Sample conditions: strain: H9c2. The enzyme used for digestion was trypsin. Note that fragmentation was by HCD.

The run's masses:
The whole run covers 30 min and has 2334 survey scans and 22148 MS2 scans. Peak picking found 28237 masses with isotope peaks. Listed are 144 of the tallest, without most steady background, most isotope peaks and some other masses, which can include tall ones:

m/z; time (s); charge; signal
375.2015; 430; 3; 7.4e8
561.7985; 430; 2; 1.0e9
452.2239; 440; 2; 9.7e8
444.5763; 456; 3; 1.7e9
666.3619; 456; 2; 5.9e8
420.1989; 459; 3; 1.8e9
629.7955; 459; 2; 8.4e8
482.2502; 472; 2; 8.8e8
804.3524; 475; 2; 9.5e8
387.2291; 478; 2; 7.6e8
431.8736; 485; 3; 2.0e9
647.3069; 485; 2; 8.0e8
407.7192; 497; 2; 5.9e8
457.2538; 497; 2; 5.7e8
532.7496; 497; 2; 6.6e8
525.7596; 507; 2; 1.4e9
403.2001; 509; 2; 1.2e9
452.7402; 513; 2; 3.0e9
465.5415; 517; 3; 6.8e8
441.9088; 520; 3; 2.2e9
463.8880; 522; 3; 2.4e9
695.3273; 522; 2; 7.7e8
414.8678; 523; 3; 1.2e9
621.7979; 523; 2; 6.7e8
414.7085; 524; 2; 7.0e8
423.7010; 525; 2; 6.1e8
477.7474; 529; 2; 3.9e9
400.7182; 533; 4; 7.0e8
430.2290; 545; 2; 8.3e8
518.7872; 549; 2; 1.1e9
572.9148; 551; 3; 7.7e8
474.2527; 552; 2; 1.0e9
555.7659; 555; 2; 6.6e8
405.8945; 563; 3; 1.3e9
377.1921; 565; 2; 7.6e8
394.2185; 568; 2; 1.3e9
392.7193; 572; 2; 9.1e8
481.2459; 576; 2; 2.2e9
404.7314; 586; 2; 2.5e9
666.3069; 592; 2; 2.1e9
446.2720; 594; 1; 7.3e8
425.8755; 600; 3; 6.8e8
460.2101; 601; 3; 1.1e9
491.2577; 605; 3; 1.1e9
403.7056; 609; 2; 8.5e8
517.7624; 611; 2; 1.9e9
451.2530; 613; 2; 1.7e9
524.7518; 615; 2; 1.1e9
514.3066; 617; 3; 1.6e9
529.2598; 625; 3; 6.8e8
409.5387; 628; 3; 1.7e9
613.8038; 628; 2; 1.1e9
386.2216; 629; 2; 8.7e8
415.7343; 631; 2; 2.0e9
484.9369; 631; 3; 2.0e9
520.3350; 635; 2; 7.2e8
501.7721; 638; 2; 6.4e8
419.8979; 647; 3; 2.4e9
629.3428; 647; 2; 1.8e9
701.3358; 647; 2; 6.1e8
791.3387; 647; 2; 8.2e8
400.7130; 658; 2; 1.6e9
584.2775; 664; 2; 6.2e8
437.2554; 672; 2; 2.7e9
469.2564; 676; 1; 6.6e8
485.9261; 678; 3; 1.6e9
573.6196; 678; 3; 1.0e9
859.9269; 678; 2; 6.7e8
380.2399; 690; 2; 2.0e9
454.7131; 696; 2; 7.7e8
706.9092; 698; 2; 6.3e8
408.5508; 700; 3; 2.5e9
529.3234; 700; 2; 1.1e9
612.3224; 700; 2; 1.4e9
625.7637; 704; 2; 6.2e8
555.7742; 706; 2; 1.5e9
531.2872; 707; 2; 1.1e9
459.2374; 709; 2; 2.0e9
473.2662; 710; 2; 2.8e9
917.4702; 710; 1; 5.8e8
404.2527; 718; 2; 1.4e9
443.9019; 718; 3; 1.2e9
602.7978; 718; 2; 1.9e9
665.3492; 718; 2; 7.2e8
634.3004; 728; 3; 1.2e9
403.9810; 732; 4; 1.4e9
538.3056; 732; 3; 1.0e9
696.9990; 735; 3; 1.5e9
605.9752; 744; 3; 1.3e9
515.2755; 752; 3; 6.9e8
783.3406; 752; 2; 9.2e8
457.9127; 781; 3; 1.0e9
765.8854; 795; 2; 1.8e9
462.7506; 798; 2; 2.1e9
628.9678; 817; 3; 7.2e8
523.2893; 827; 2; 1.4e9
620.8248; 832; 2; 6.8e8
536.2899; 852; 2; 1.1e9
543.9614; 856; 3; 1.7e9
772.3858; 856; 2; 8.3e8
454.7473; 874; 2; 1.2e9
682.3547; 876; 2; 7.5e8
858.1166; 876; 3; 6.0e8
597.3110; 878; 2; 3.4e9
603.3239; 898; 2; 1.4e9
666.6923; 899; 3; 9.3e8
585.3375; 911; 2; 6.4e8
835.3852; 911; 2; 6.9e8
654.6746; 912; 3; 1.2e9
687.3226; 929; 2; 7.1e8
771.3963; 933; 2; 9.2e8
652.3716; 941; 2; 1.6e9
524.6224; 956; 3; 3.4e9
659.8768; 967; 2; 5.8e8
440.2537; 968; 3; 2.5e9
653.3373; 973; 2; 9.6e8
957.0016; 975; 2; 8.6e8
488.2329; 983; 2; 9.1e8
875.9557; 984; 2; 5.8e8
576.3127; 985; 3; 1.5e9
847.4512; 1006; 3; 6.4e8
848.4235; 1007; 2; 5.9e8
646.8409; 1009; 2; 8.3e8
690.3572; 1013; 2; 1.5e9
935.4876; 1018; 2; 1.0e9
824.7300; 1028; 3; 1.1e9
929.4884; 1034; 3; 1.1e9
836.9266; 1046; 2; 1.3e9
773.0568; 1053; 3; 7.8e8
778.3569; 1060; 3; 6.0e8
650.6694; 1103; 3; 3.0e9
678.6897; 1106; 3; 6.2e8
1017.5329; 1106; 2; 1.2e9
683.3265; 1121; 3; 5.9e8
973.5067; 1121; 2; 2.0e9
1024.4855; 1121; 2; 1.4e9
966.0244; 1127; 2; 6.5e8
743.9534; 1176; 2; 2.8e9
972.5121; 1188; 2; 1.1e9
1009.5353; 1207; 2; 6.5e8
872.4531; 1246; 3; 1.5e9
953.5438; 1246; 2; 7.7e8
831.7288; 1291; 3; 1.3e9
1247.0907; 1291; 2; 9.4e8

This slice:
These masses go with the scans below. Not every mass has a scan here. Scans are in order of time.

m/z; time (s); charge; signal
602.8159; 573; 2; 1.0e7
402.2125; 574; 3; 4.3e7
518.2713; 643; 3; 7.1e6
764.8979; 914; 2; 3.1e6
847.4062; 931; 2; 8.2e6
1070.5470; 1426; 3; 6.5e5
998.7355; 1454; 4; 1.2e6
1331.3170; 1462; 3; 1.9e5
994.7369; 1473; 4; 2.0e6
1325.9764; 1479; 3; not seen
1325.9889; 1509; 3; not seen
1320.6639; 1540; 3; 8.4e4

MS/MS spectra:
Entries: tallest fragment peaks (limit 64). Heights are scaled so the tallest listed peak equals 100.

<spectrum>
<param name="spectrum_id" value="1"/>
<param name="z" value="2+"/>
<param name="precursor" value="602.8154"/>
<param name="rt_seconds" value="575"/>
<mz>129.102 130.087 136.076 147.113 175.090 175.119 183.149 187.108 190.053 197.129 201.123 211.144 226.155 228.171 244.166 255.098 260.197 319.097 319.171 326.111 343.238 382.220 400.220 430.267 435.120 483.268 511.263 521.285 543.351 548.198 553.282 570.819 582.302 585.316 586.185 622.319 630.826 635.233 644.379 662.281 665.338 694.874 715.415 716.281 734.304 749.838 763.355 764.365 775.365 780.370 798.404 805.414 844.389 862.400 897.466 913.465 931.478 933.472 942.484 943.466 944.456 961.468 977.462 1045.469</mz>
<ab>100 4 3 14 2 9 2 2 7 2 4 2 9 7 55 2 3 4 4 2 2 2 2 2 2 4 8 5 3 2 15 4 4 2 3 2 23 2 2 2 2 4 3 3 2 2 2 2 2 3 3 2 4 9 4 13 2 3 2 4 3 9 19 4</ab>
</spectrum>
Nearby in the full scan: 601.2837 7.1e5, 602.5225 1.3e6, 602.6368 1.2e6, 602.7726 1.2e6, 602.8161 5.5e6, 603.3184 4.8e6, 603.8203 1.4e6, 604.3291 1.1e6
Peak annotations: 147.113 y1+ +K, 244.166 y2+ +P, 343.238 y3+ +V, 430.267 y4+ +S, 543.351 y5+ +I, 805.414 y7+ +M[Oxidation]D, 977.462 y9+ +GD, 553.282 y10++ +K, 228.171 b2+ +VK, 400.220 b4+ +GD, 662.281 b6+ +M[Oxidation]D, 775.365 b7+ +I, 862.400 b8+ +S, 961.468 b9+ +V, 129.102 y1-H2O+, 130.087 y1-NH3+, 226.155 y2-H2O+, 913.465 y9-CH4SO+, 521.285 y10-CH4SO++, 211.144 b2-NH3+, 798.404 b8-CH4SO+, 844.389 b8-H2O+, 897.466 b9-CH4SO+, 933.472 a9+, 570.819 precursor-CH4SO++, 435.120 internal GDM[Oxidation]D
Possible identities: {"VKGDM[Oxidation]DISVPK": "very strong, 99%"}

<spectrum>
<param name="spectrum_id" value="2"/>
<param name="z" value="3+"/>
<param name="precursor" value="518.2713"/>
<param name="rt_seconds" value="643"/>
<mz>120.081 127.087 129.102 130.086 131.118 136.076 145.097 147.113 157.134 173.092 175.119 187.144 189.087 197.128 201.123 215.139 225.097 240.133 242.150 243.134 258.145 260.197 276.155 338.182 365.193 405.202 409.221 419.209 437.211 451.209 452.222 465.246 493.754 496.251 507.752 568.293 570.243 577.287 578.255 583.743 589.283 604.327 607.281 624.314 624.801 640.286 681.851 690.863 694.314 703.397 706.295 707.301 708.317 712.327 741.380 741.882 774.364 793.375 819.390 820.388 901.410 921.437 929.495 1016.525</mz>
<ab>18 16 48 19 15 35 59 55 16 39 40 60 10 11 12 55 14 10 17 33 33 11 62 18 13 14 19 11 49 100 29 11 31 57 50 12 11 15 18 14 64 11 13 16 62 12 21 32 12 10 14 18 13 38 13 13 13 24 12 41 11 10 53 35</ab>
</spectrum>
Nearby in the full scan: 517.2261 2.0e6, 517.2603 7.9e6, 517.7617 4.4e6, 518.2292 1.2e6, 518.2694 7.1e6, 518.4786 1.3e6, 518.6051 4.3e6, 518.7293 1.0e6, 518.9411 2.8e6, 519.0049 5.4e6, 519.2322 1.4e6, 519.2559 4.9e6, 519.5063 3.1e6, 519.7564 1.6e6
Peak annotations: 147.113 y1+ +K, 260.197 y2+ +L, 604.327 y5+ +EQS, 703.397 y6+ +V, 929.495 y8+ +PE, 465.246 y8++, 1016.525 y9+ +S, 577.287 y10++ +H, 690.863 y13++ +GGL, 741.380 y14++ +T, 173.092 b2+ +AT, 624.314 b7+, 129.102 y1-H2O+, 130.086 y1-NH3+, 568.293 y10-H2O++, 681.851 y13-H2O++, 145.097 a2+, 365.193 internal GGLH, 741.882 y14++ iso1
Possible identities: {"ATGGLHSPEVEQSLK": "very strong, 99%"}
Likely also present: RHEM[Oxidation]PPHIYAISESAYR [z=4] - 175.119 y1+, 338.182 y2+, 409.221 y3+, 496.251 y4+, 570.243 b4+, 712.327 y6+, 901.410 b7+

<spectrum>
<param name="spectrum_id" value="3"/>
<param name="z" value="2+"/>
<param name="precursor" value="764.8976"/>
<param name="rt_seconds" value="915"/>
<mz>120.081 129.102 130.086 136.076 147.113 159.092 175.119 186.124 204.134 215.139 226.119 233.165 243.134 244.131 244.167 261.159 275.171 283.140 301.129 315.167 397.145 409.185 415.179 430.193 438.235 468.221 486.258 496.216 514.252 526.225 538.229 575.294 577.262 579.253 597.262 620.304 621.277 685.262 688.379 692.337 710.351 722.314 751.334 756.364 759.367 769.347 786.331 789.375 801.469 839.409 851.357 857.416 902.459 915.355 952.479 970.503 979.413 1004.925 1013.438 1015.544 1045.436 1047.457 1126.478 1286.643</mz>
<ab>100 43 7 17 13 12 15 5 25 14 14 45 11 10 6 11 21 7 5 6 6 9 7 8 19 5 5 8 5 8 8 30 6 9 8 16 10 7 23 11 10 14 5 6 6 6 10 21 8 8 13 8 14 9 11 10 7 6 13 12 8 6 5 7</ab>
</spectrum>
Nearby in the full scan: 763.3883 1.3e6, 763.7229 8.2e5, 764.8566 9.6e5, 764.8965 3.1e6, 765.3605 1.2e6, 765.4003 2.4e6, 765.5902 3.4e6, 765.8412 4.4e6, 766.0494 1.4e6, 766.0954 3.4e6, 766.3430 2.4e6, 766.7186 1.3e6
Peak annotations: 147.113 y1+ +K, 204.134 y2+ +G, 275.171 y3+ +A, 789.375 y8+, 902.459 y9+ +L, 1015.544 y10+ +L, 243.134 b2+ +LE, 415.179 b4+ +GD, 514.252 b5+ +V, 129.102 y1-H2O+, 130.086 y1-NH3+, 186.124 y2-H2O+, 215.139 a2+, 486.258 a5+
Possible identities: {"LEGDVLLGDQDVAGK": "very strong, 99%"}

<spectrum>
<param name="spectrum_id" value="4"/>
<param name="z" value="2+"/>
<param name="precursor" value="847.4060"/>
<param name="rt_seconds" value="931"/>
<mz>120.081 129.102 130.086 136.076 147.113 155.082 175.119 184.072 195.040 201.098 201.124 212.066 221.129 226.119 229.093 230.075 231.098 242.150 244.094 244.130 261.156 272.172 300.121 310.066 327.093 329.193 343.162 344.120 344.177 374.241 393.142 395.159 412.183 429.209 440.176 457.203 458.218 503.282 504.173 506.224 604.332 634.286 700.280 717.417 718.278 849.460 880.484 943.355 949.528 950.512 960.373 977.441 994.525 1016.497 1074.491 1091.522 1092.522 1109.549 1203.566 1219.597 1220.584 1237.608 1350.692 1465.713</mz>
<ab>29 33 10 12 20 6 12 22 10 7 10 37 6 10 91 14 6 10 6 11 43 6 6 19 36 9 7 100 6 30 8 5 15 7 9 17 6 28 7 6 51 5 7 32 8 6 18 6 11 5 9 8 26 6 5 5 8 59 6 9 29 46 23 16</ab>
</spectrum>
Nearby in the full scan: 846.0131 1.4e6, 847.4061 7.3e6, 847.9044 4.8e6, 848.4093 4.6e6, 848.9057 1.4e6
Peak annotations: 147.113 y1+ +K, 261.156 y2+ +N, 374.241 y3+ +L, 503.282 y4+ +E, 604.332 y5+ +T, 717.417 y6+ +L, 880.484 y7+ +Y, 994.525 y8+ +N, 1109.549 y9+ +D, 1237.608 y10+ +Q, 1350.692 y11+ +L, 1465.713 y12+ +D, 229.093 b2+ +NN, 344.120 b3+ +D, 457.203 b4+ +L, 129.102 y1-H2O+, 130.086 y1-NH3+, 244.130 y2-NH3+, 1092.522 y9-NH3+, 1219.597 y10-H2O+, 1220.584 y10-NH3+, 212.066 b2-NH3+, 327.093 b3-NH3+, 440.176 b4-NH3+, 960.373 b8-NH3+, 201.098 a2+, 429.209 a4+, 230.075 internal ND, 231.098 internal TE, 242.150 internal LQ, 244.094 internal QD, 343.162 internal NDL, 393.142 internal DNY, 506.224 internal DNYL, 136.076 imm Y
Possible identities: {"NNDLQDNYLTELNK": "very strong, 99%"}

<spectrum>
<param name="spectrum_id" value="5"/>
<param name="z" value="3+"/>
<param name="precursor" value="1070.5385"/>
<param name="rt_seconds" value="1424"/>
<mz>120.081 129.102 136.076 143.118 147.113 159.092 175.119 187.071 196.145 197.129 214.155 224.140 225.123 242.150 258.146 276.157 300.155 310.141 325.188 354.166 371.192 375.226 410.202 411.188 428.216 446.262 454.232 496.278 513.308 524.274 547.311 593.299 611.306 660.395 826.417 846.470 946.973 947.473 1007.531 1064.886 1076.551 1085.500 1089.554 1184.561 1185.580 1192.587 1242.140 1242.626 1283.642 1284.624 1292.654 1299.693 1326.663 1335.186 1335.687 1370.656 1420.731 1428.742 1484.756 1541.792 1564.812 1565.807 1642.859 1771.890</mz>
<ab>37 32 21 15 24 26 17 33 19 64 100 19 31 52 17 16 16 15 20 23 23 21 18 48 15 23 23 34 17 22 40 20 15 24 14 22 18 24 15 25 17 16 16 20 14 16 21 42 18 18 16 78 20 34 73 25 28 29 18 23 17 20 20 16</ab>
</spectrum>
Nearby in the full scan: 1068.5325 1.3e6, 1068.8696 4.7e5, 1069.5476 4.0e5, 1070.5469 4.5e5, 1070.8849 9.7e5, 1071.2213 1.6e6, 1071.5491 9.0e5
Peak annotations: 147.113 y1+ +K, 276.157 y2+ +E, 375.226 y3+ +V, 446.262 y4+ +A, 547.311 y5+ +T, 660.395 y6+ +L, 846.470 y7+ +W, 1089.554 y9+ +NE, 1299.693 y11+ +PL, 1428.742 y12+ +E, 1541.792 y13+ +L, 1642.859 y14+ +T, 1771.890 y15+ +E, 1192.587 y20++, 1242.140 y21++ +V, 1335.186 y23++ +SV, 1484.756 y26++ +EGI, 242.150 b2+ +QL, 371.192 b3+ +E, 428.216 b4+ +G, 129.102 y1-H2O+, 258.146 y2-H2O+, 1326.663 y23-NH3++, 224.140 b2-H2O+, 225.123 b2-NH3+, 354.166 b3-NH3+, 410.202 b4-H2O+, 411.188 b4-NH3+, 524.274 b5-NH3+, 611.306 b6-NH3+, 1283.642 b12-H2O+, 1284.624 b12-NH3+, 1420.731 b13-H2O+, 826.417 b15-NH3++, 946.973 b17-H2O++, 947.473 b17-NH3++, 214.155 a2+, 1064.886 precursor-NH3+++, 187.071 internal EG, 300.155 internal LEG, 325.188 internal PLN, 454.232 internal EPLN, 120.081 imm F, 159.092 imm W, 1335.687 y23++ iso1
Possible identities: {"QLEGISVVAQEFHETLEPLNEWLTAVEK": "strong, 90%"}

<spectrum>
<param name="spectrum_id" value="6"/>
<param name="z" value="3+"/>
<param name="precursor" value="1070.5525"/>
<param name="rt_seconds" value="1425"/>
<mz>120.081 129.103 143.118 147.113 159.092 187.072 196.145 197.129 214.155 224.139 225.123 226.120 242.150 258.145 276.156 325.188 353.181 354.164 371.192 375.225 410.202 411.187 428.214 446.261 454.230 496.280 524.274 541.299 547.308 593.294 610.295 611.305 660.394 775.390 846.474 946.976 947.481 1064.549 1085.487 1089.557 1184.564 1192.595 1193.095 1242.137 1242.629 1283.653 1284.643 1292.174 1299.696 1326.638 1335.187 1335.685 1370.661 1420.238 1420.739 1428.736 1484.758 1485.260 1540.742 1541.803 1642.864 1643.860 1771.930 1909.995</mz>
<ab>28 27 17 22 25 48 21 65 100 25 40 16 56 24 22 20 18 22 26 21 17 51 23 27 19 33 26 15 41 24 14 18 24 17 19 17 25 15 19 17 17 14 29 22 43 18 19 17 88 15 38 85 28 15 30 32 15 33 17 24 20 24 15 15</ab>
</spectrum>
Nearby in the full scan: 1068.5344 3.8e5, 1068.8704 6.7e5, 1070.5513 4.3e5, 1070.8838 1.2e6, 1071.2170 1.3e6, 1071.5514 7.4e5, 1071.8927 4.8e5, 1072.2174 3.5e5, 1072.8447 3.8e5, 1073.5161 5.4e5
Same precursor as scan 5 and at about the same time. Recurring here: scan 5's y9+, y11+, y12+, y14+, y20++, y21++, y23++ and y26++.
Peak annotations: 147.113 y1+ +K, 276.156 y2+ +E, 375.225 y3+ +V, 446.261 y4+ +A, 547.308 y5+ +T, 660.394 y6+ +L, 846.474 y7+ +W, 1089.557 y9+ +NE, 1299.696 y11+ +PL, 1428.736 y12+ +E, 1642.864 y14+ +TL, 1771.930 y15+ +E, 1192.595 y20++, 1242.137 y21++ +V, 1335.187 y23++ +SV, 1420.238 y25++ +GI, 1484.758 y26++ +E, 242.150 b2+ +QL, 371.192 b3+ +E, 428.214 b4+ +G, 541.299 b5+ +I, 129.103 y1-H2O+, 258.145 y2-H2O+, 224.139 b2-H2O+, 225.123 b2-NH3+, 353.181 b3-H2O+, 354.164 b3-NH3+, 410.202 b4-H2O+, 411.187 b4-NH3+, 524.274 b5-NH3+, 611.305 b6-NH3+, 1283.653 b12-H2O+, 1284.643 b12-NH3+, 775.390 b14-H2O++, 946.976 b17-H2O++, 214.155 a2+, 1064.549 precursor-H2O+++, 187.072 internal EG, 325.188 internal PLN, 454.230 internal EPLN, 120.081 imm F, 159.092 imm W, 947.481 b17-H2O++ iso1, 1193.095 y20++ iso1, 1242.629 y21++ iso1, 1335.685 y23++ iso1, 1420.739 y25++ iso1, 1485.260 y26++ iso1, 1643.860 y14+ iso1
Possible identities: {"QLEGISVVAQEFHETLEPLNEWLTAVEK": "very strong, 99%"}

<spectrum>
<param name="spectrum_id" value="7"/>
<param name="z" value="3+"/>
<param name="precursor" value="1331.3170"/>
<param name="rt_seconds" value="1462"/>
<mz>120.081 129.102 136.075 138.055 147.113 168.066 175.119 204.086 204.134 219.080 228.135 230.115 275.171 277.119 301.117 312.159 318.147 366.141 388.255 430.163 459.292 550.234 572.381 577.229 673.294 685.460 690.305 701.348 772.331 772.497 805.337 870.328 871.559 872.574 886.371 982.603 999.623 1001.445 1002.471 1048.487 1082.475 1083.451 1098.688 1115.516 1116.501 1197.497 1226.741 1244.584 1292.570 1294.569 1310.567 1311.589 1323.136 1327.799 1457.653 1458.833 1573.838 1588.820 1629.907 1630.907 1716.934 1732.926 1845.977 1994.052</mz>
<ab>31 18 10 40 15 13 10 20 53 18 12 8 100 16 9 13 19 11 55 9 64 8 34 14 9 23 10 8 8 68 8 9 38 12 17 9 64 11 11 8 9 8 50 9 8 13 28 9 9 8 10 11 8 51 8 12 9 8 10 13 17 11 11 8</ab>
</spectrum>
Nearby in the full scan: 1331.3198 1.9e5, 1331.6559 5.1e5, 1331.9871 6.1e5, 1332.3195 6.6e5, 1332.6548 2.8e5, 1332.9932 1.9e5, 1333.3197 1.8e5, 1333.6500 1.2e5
Peak annotations: 147.113 y1+ +K, 204.134 y2+ +G, 275.171 y3+ +A, 388.255 y4+ +L, 459.292 y5+ +A, 572.381 y6+ +L, 685.460 y7+ +L, 772.497 y8+ +S, 871.559 y9+ +V, 999.623 y10+ +Q, 1098.688 y11+ +V, 1226.741 y12+ +Q, 1327.799 y13+ +T, 1458.833 y14+ +M, 1629.907 y16+ +GN, 1716.934 y17+ +S, 1845.977 y18+ +E, 219.080 b2+ +AM[Oxidation], 318.147 b3+ +V, 1082.475 b10+, 1197.497 b11+ +D, 1310.567 b12+ +L, 1457.653 b13+ +F, 129.102 y1-H2O+, 982.603 y10-NH3+, 550.234 b5-H2O+, 1292.570 b12-H2O+, 228.135 internal QV, 230.115 internal TQ, 277.119 internal FE, 301.117 internal AND, 312.159 internal PVD, 701.348 internal PVDLFE, 120.081 imm F, 136.075 imm Y, 1630.907 y16+ iso1
Possible identities: {"AM[Oxidation]VSYGM[Oxidation]NPVDLFEANDLFESGNMTQVQVSLLALAGK": "very strong, 99%"}

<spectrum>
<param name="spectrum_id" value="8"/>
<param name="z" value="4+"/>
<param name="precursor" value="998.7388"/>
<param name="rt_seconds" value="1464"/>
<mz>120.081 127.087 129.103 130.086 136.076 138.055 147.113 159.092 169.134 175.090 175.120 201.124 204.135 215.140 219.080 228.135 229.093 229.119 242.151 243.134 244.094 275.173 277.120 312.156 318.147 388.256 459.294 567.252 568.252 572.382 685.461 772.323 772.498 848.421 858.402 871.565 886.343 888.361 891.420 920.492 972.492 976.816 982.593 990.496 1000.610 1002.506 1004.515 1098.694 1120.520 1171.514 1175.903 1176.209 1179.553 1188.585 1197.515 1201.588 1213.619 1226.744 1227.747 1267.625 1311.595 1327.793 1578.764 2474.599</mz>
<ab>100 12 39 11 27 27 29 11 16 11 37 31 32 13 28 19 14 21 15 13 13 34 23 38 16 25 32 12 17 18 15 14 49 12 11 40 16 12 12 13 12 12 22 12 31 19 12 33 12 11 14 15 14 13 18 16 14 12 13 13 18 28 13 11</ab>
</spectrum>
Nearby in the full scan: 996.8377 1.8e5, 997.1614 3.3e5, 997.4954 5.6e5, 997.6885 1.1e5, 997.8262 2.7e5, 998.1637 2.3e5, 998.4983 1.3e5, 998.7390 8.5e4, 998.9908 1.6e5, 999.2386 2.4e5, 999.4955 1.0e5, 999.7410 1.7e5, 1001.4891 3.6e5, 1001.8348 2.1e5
Same neutral mass as scan 7, at another charge and at about the same time. Recurring here: that scan's y5+, y6+, y7+, y8+, y9+, y11+, y12+ and y13+.
Peak annotations: 147.113 y1+ +K, 204.135 y2+ +G, 275.173 y3+ +A, 388.256 y4+ +L, 459.294 y5+ +A, 572.382 y6+ +L, 685.461 y7+ +L, 772.498 y8+ +S, 871.565 y9+ +V, 1098.694 y11+ +VQ, 1226.744 y12+ +Q, 1327.793 y13+ +T, 219.080 b2+ +AM[Oxidation], 318.147 b3+ +V, 568.252 b5+ +SY, 886.343 b8+ +GM[Oxidation]N, 129.103 y1-H2O+, 130.086 y1-NH3+, 982.593 y10-NH3+, 201.124 internal SL, 228.135 internal QV, 229.119 internal DL, 242.151 internal LAG, 277.120 internal FE, 312.156 internal PVD, 120.081 imm F, 136.076 imm Y, 1227.747 y12+ iso1
Possible identities: {"AM[Oxidation]VSYGM[Oxidation]NPVDLFEANDLFESGNMTQVQVSLLALAGK": "strong, 85%"}

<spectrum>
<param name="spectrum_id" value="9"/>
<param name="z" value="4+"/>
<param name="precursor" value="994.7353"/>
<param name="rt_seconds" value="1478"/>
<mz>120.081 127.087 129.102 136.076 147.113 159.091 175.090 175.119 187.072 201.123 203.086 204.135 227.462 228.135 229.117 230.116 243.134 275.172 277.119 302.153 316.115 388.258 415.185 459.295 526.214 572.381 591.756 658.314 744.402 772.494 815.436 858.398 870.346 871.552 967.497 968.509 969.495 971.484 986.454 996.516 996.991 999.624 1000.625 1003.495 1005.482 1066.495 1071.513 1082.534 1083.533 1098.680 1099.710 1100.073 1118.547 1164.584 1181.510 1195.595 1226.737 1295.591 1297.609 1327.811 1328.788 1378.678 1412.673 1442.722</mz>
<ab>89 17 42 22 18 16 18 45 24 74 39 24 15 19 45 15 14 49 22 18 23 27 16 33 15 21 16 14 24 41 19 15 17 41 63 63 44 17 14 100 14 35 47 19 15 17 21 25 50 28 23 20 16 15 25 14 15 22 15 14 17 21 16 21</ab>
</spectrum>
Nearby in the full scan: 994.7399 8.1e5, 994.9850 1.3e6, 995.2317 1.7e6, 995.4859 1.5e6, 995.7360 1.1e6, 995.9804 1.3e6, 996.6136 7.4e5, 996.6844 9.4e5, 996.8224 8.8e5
Against scan 8, this peptide measures about 16.01 Da lighter. Recurring here: scan 8's y4+, y5+, y6+, y8+, y9+, y11+, y12+ and y13+. Shifted by that mass: scan 8's b8+ to 870.346.
Peak annotations: 147.113 y1+ +K, 204.135 y2+ +G, 275.172 y3+ +A, 388.258 y4+ +L, 459.295 y5+ +A, 572.381 y6+ +L, 772.494 y8+ +SL, 871.552 y9+ +V, 999.624 y10+ +Q, 1098.680 y11+ +V, 1226.737 y12+ +Q, 1327.811 y13+ +T, 203.086 b2+ +AM, 302.153 b3+ +V, 870.346 b8+, 1181.510 b11+ +PVD, 129.102 y1-H2O+, 175.090 a2+, 120.081 imm F, 136.076 imm Y
Possible identities: {"AMVSYGM[Oxidation]NPVDLFEANDLFESGNMTQVQVSLLALAGK": "strong, 90%"}

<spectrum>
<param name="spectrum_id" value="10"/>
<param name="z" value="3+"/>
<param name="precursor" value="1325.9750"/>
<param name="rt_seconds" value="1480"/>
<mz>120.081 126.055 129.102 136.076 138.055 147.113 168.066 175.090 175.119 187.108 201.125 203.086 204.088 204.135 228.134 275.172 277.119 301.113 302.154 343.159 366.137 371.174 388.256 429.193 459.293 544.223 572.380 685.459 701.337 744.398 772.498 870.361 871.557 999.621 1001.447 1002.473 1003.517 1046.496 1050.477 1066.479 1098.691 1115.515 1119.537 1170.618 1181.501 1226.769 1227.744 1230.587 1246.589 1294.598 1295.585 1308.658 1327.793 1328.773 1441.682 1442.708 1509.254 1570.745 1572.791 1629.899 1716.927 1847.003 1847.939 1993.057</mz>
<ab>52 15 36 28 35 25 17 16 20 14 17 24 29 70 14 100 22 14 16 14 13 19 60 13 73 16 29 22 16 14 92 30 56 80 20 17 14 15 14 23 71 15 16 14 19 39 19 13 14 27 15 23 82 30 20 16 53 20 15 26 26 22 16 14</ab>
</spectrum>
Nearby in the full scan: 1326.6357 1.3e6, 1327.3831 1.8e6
Same neutral mass as scan 9, at another charge and at about the same time. Shared peaks include that scan's y4+, y5+, y6+, y8+, y9+, y10+, y11+ and y13+.
Peak annotations: 147.113 y1+ +K, 204.135 y2+ +G, 275.172 y3+ +A, 388.256 y4+ +L, 459.293 y5+ +A, 572.380 y6+ +L, 685.459 y7+ +L, 772.498 y8+ +S, 871.557 y9+ +V, 999.621 y10+ +Q, 1098.691 y11+ +V, 1226.769 y12+ +Q, 1327.793 y13+ +T, 1629.899 y16+ +GNM, 1716.927 y17+ +S, 1993.057 y19+ +FE, 203.086 b2+ +AM, 302.154 b3+ +V, 870.361 b8+, 1066.479 b10+ +PV, 1181.501 b11+ +D, 1294.598 b12+ +L, 129.102 y1-H2O+, 187.108 y2-NH3+, 371.174 b4-H2O+, 1002.473 b10-CH4SO+, 1230.587 b12-CH4SO+, 175.090 a2+, 201.125 internal SL, 228.134 internal QV, 277.119 internal FE, 301.113 internal AND, 343.159 internal NDL, 120.081 imm F, 136.076 imm Y
Possible identities: {"AMVSYGM[Oxidation]NPVDLFEANDLFESGNMTQVQVSLLALAGK": "very strong, 99%"}

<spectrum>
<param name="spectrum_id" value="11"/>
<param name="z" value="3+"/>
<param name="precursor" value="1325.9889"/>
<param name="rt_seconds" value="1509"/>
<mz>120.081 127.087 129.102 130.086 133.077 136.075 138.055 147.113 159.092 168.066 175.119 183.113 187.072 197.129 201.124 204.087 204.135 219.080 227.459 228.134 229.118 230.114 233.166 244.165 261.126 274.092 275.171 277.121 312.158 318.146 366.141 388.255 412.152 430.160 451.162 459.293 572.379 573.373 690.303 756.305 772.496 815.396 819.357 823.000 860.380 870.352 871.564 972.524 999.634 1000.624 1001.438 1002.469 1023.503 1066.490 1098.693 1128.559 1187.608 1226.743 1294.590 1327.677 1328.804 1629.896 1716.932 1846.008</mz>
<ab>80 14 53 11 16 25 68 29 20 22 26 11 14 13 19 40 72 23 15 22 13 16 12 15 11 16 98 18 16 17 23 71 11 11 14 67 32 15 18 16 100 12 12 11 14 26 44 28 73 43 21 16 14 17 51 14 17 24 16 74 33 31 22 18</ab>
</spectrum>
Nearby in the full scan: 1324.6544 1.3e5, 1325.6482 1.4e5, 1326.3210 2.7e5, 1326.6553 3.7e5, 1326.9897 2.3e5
The same neutral mass as scan 9, at another charge. A modification may sit on another residue here, which would move the fragments between the two sites. Recurring here: that scan's y4+, y5+, y6+, y8+, y9+, y10+, y11+ and y12+.
Peak annotations: 147.113 y1+ +K, 204.135 y2+ +G, 275.171 y3+ +A, 388.255 y4+ +L, 459.293 y5+ +A, 572.379 y6+ +L, 772.496 y8+ +SL, 871.564 y9+ +V, 999.634 y10+ +Q, 1098.693 y11+ +V, 1226.743 y12+ +Q, 1629.896 y16+, 1716.932 y17+ +S, 219.080 b2+ +AM[Oxidation], 318.146 b3+ +V, 756.305 b7+, 870.352 b8+ +N, 1294.590 b12+, 129.102 y1-H2O+, 130.086 y1-NH3+, 1002.469 b10-CH4SO+, 183.113 internal SL-H2O, 197.129 internal PV, 201.124 internal SL, 228.134 internal QV, 229.118 internal DL, 230.114 internal TQ, 277.121 internal FE, 312.158 internal PVD, 430.160 internal EAND, 120.081 imm F, 136.075 imm Y
Possible identities: {"AM[Oxidation]VSYGMNPVDLFEANDLFESGNMTQVQVSLLALAGK": "strong, 90%"}

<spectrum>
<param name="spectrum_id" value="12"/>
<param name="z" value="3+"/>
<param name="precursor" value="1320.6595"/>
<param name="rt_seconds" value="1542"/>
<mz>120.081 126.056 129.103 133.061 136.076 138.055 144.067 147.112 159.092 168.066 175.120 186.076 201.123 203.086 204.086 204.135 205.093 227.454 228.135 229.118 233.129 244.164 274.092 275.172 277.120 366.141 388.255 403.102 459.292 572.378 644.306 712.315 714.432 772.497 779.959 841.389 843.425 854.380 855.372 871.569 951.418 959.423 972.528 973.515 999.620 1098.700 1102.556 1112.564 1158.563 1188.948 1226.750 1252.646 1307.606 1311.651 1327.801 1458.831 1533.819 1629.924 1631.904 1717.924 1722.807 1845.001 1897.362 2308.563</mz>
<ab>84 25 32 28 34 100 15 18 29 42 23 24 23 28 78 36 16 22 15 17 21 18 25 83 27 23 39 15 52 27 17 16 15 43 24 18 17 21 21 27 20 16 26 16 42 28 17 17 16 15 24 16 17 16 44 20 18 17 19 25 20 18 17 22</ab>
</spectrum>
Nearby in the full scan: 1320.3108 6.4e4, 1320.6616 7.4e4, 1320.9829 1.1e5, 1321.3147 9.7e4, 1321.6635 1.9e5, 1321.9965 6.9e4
Compared with scan 10, the neutral mass is about 15.95 Da lighter. Shared peaks include scan 10's y6+, y8+, y9+, y10+, y11+, y12+, y13+ and y16+.
Peak annotations: 147.112 y1+ +K, 204.135 y2+ +G, 275.172 y3+ +A, 388.255 y4+ +L, 459.292 y5+ +A, 572.378 y6+ +L, 772.497 y8+ +SL, 871.569 y9+ +V, 999.620 y10+ +Q, 1098.700 y11+ +V, 1226.750 y12+ +Q, 1327.801 y13+ +T, 1458.831 y14+ +M, 1629.924 y16+ +GN, 203.086 b2+ +AM, 951.418 b9+, 129.103 y1-H2O+, 1102.556 y21-NH3++, 120.081 imm F, 136.076 imm Y
Possible identities: {"AMVSYGMNPVDLFEANDLFESGNMTQVQVSLLALAGK": "strong, 90%"}

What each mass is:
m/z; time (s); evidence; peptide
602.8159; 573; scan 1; VKGDM[Oxidation]DISVPK
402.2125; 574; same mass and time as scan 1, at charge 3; VKGDM[Oxidation]DISVPK
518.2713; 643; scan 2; ATGGLHSPEVEQSLK
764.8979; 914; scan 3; LEGDVLLGDQDVAGK
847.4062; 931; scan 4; NNDLQDNYLTELNK
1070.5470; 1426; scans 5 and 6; QLEGISVVAQEFHETLEPLNEWLTAVEK
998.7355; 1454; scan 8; AM[Oxidation]VSYGM[Oxidation]NPVDLFEANDLFESGNMTQVQVSLLALAGK
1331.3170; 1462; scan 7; AM[Oxidation]VSYGM[Oxidation]NPVDLFEANDLFESGNMTQVQVSLLALAGK
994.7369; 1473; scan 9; AMVSYGM[Oxidation]NPVDLFEANDLFESGNMTQVQVSLLALAGK
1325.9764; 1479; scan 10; AMVSYGM[Oxidation]NPVDLFEANDLFESGNMTQVQVSLLALAGK
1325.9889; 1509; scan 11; AM[Oxidation]VSYGMNPVDLFEANDLFESGNMTQVQVSLLALAGK
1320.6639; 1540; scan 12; AMVSYGMNPVDLFEANDLFESGNMTQVQVSLLALAGK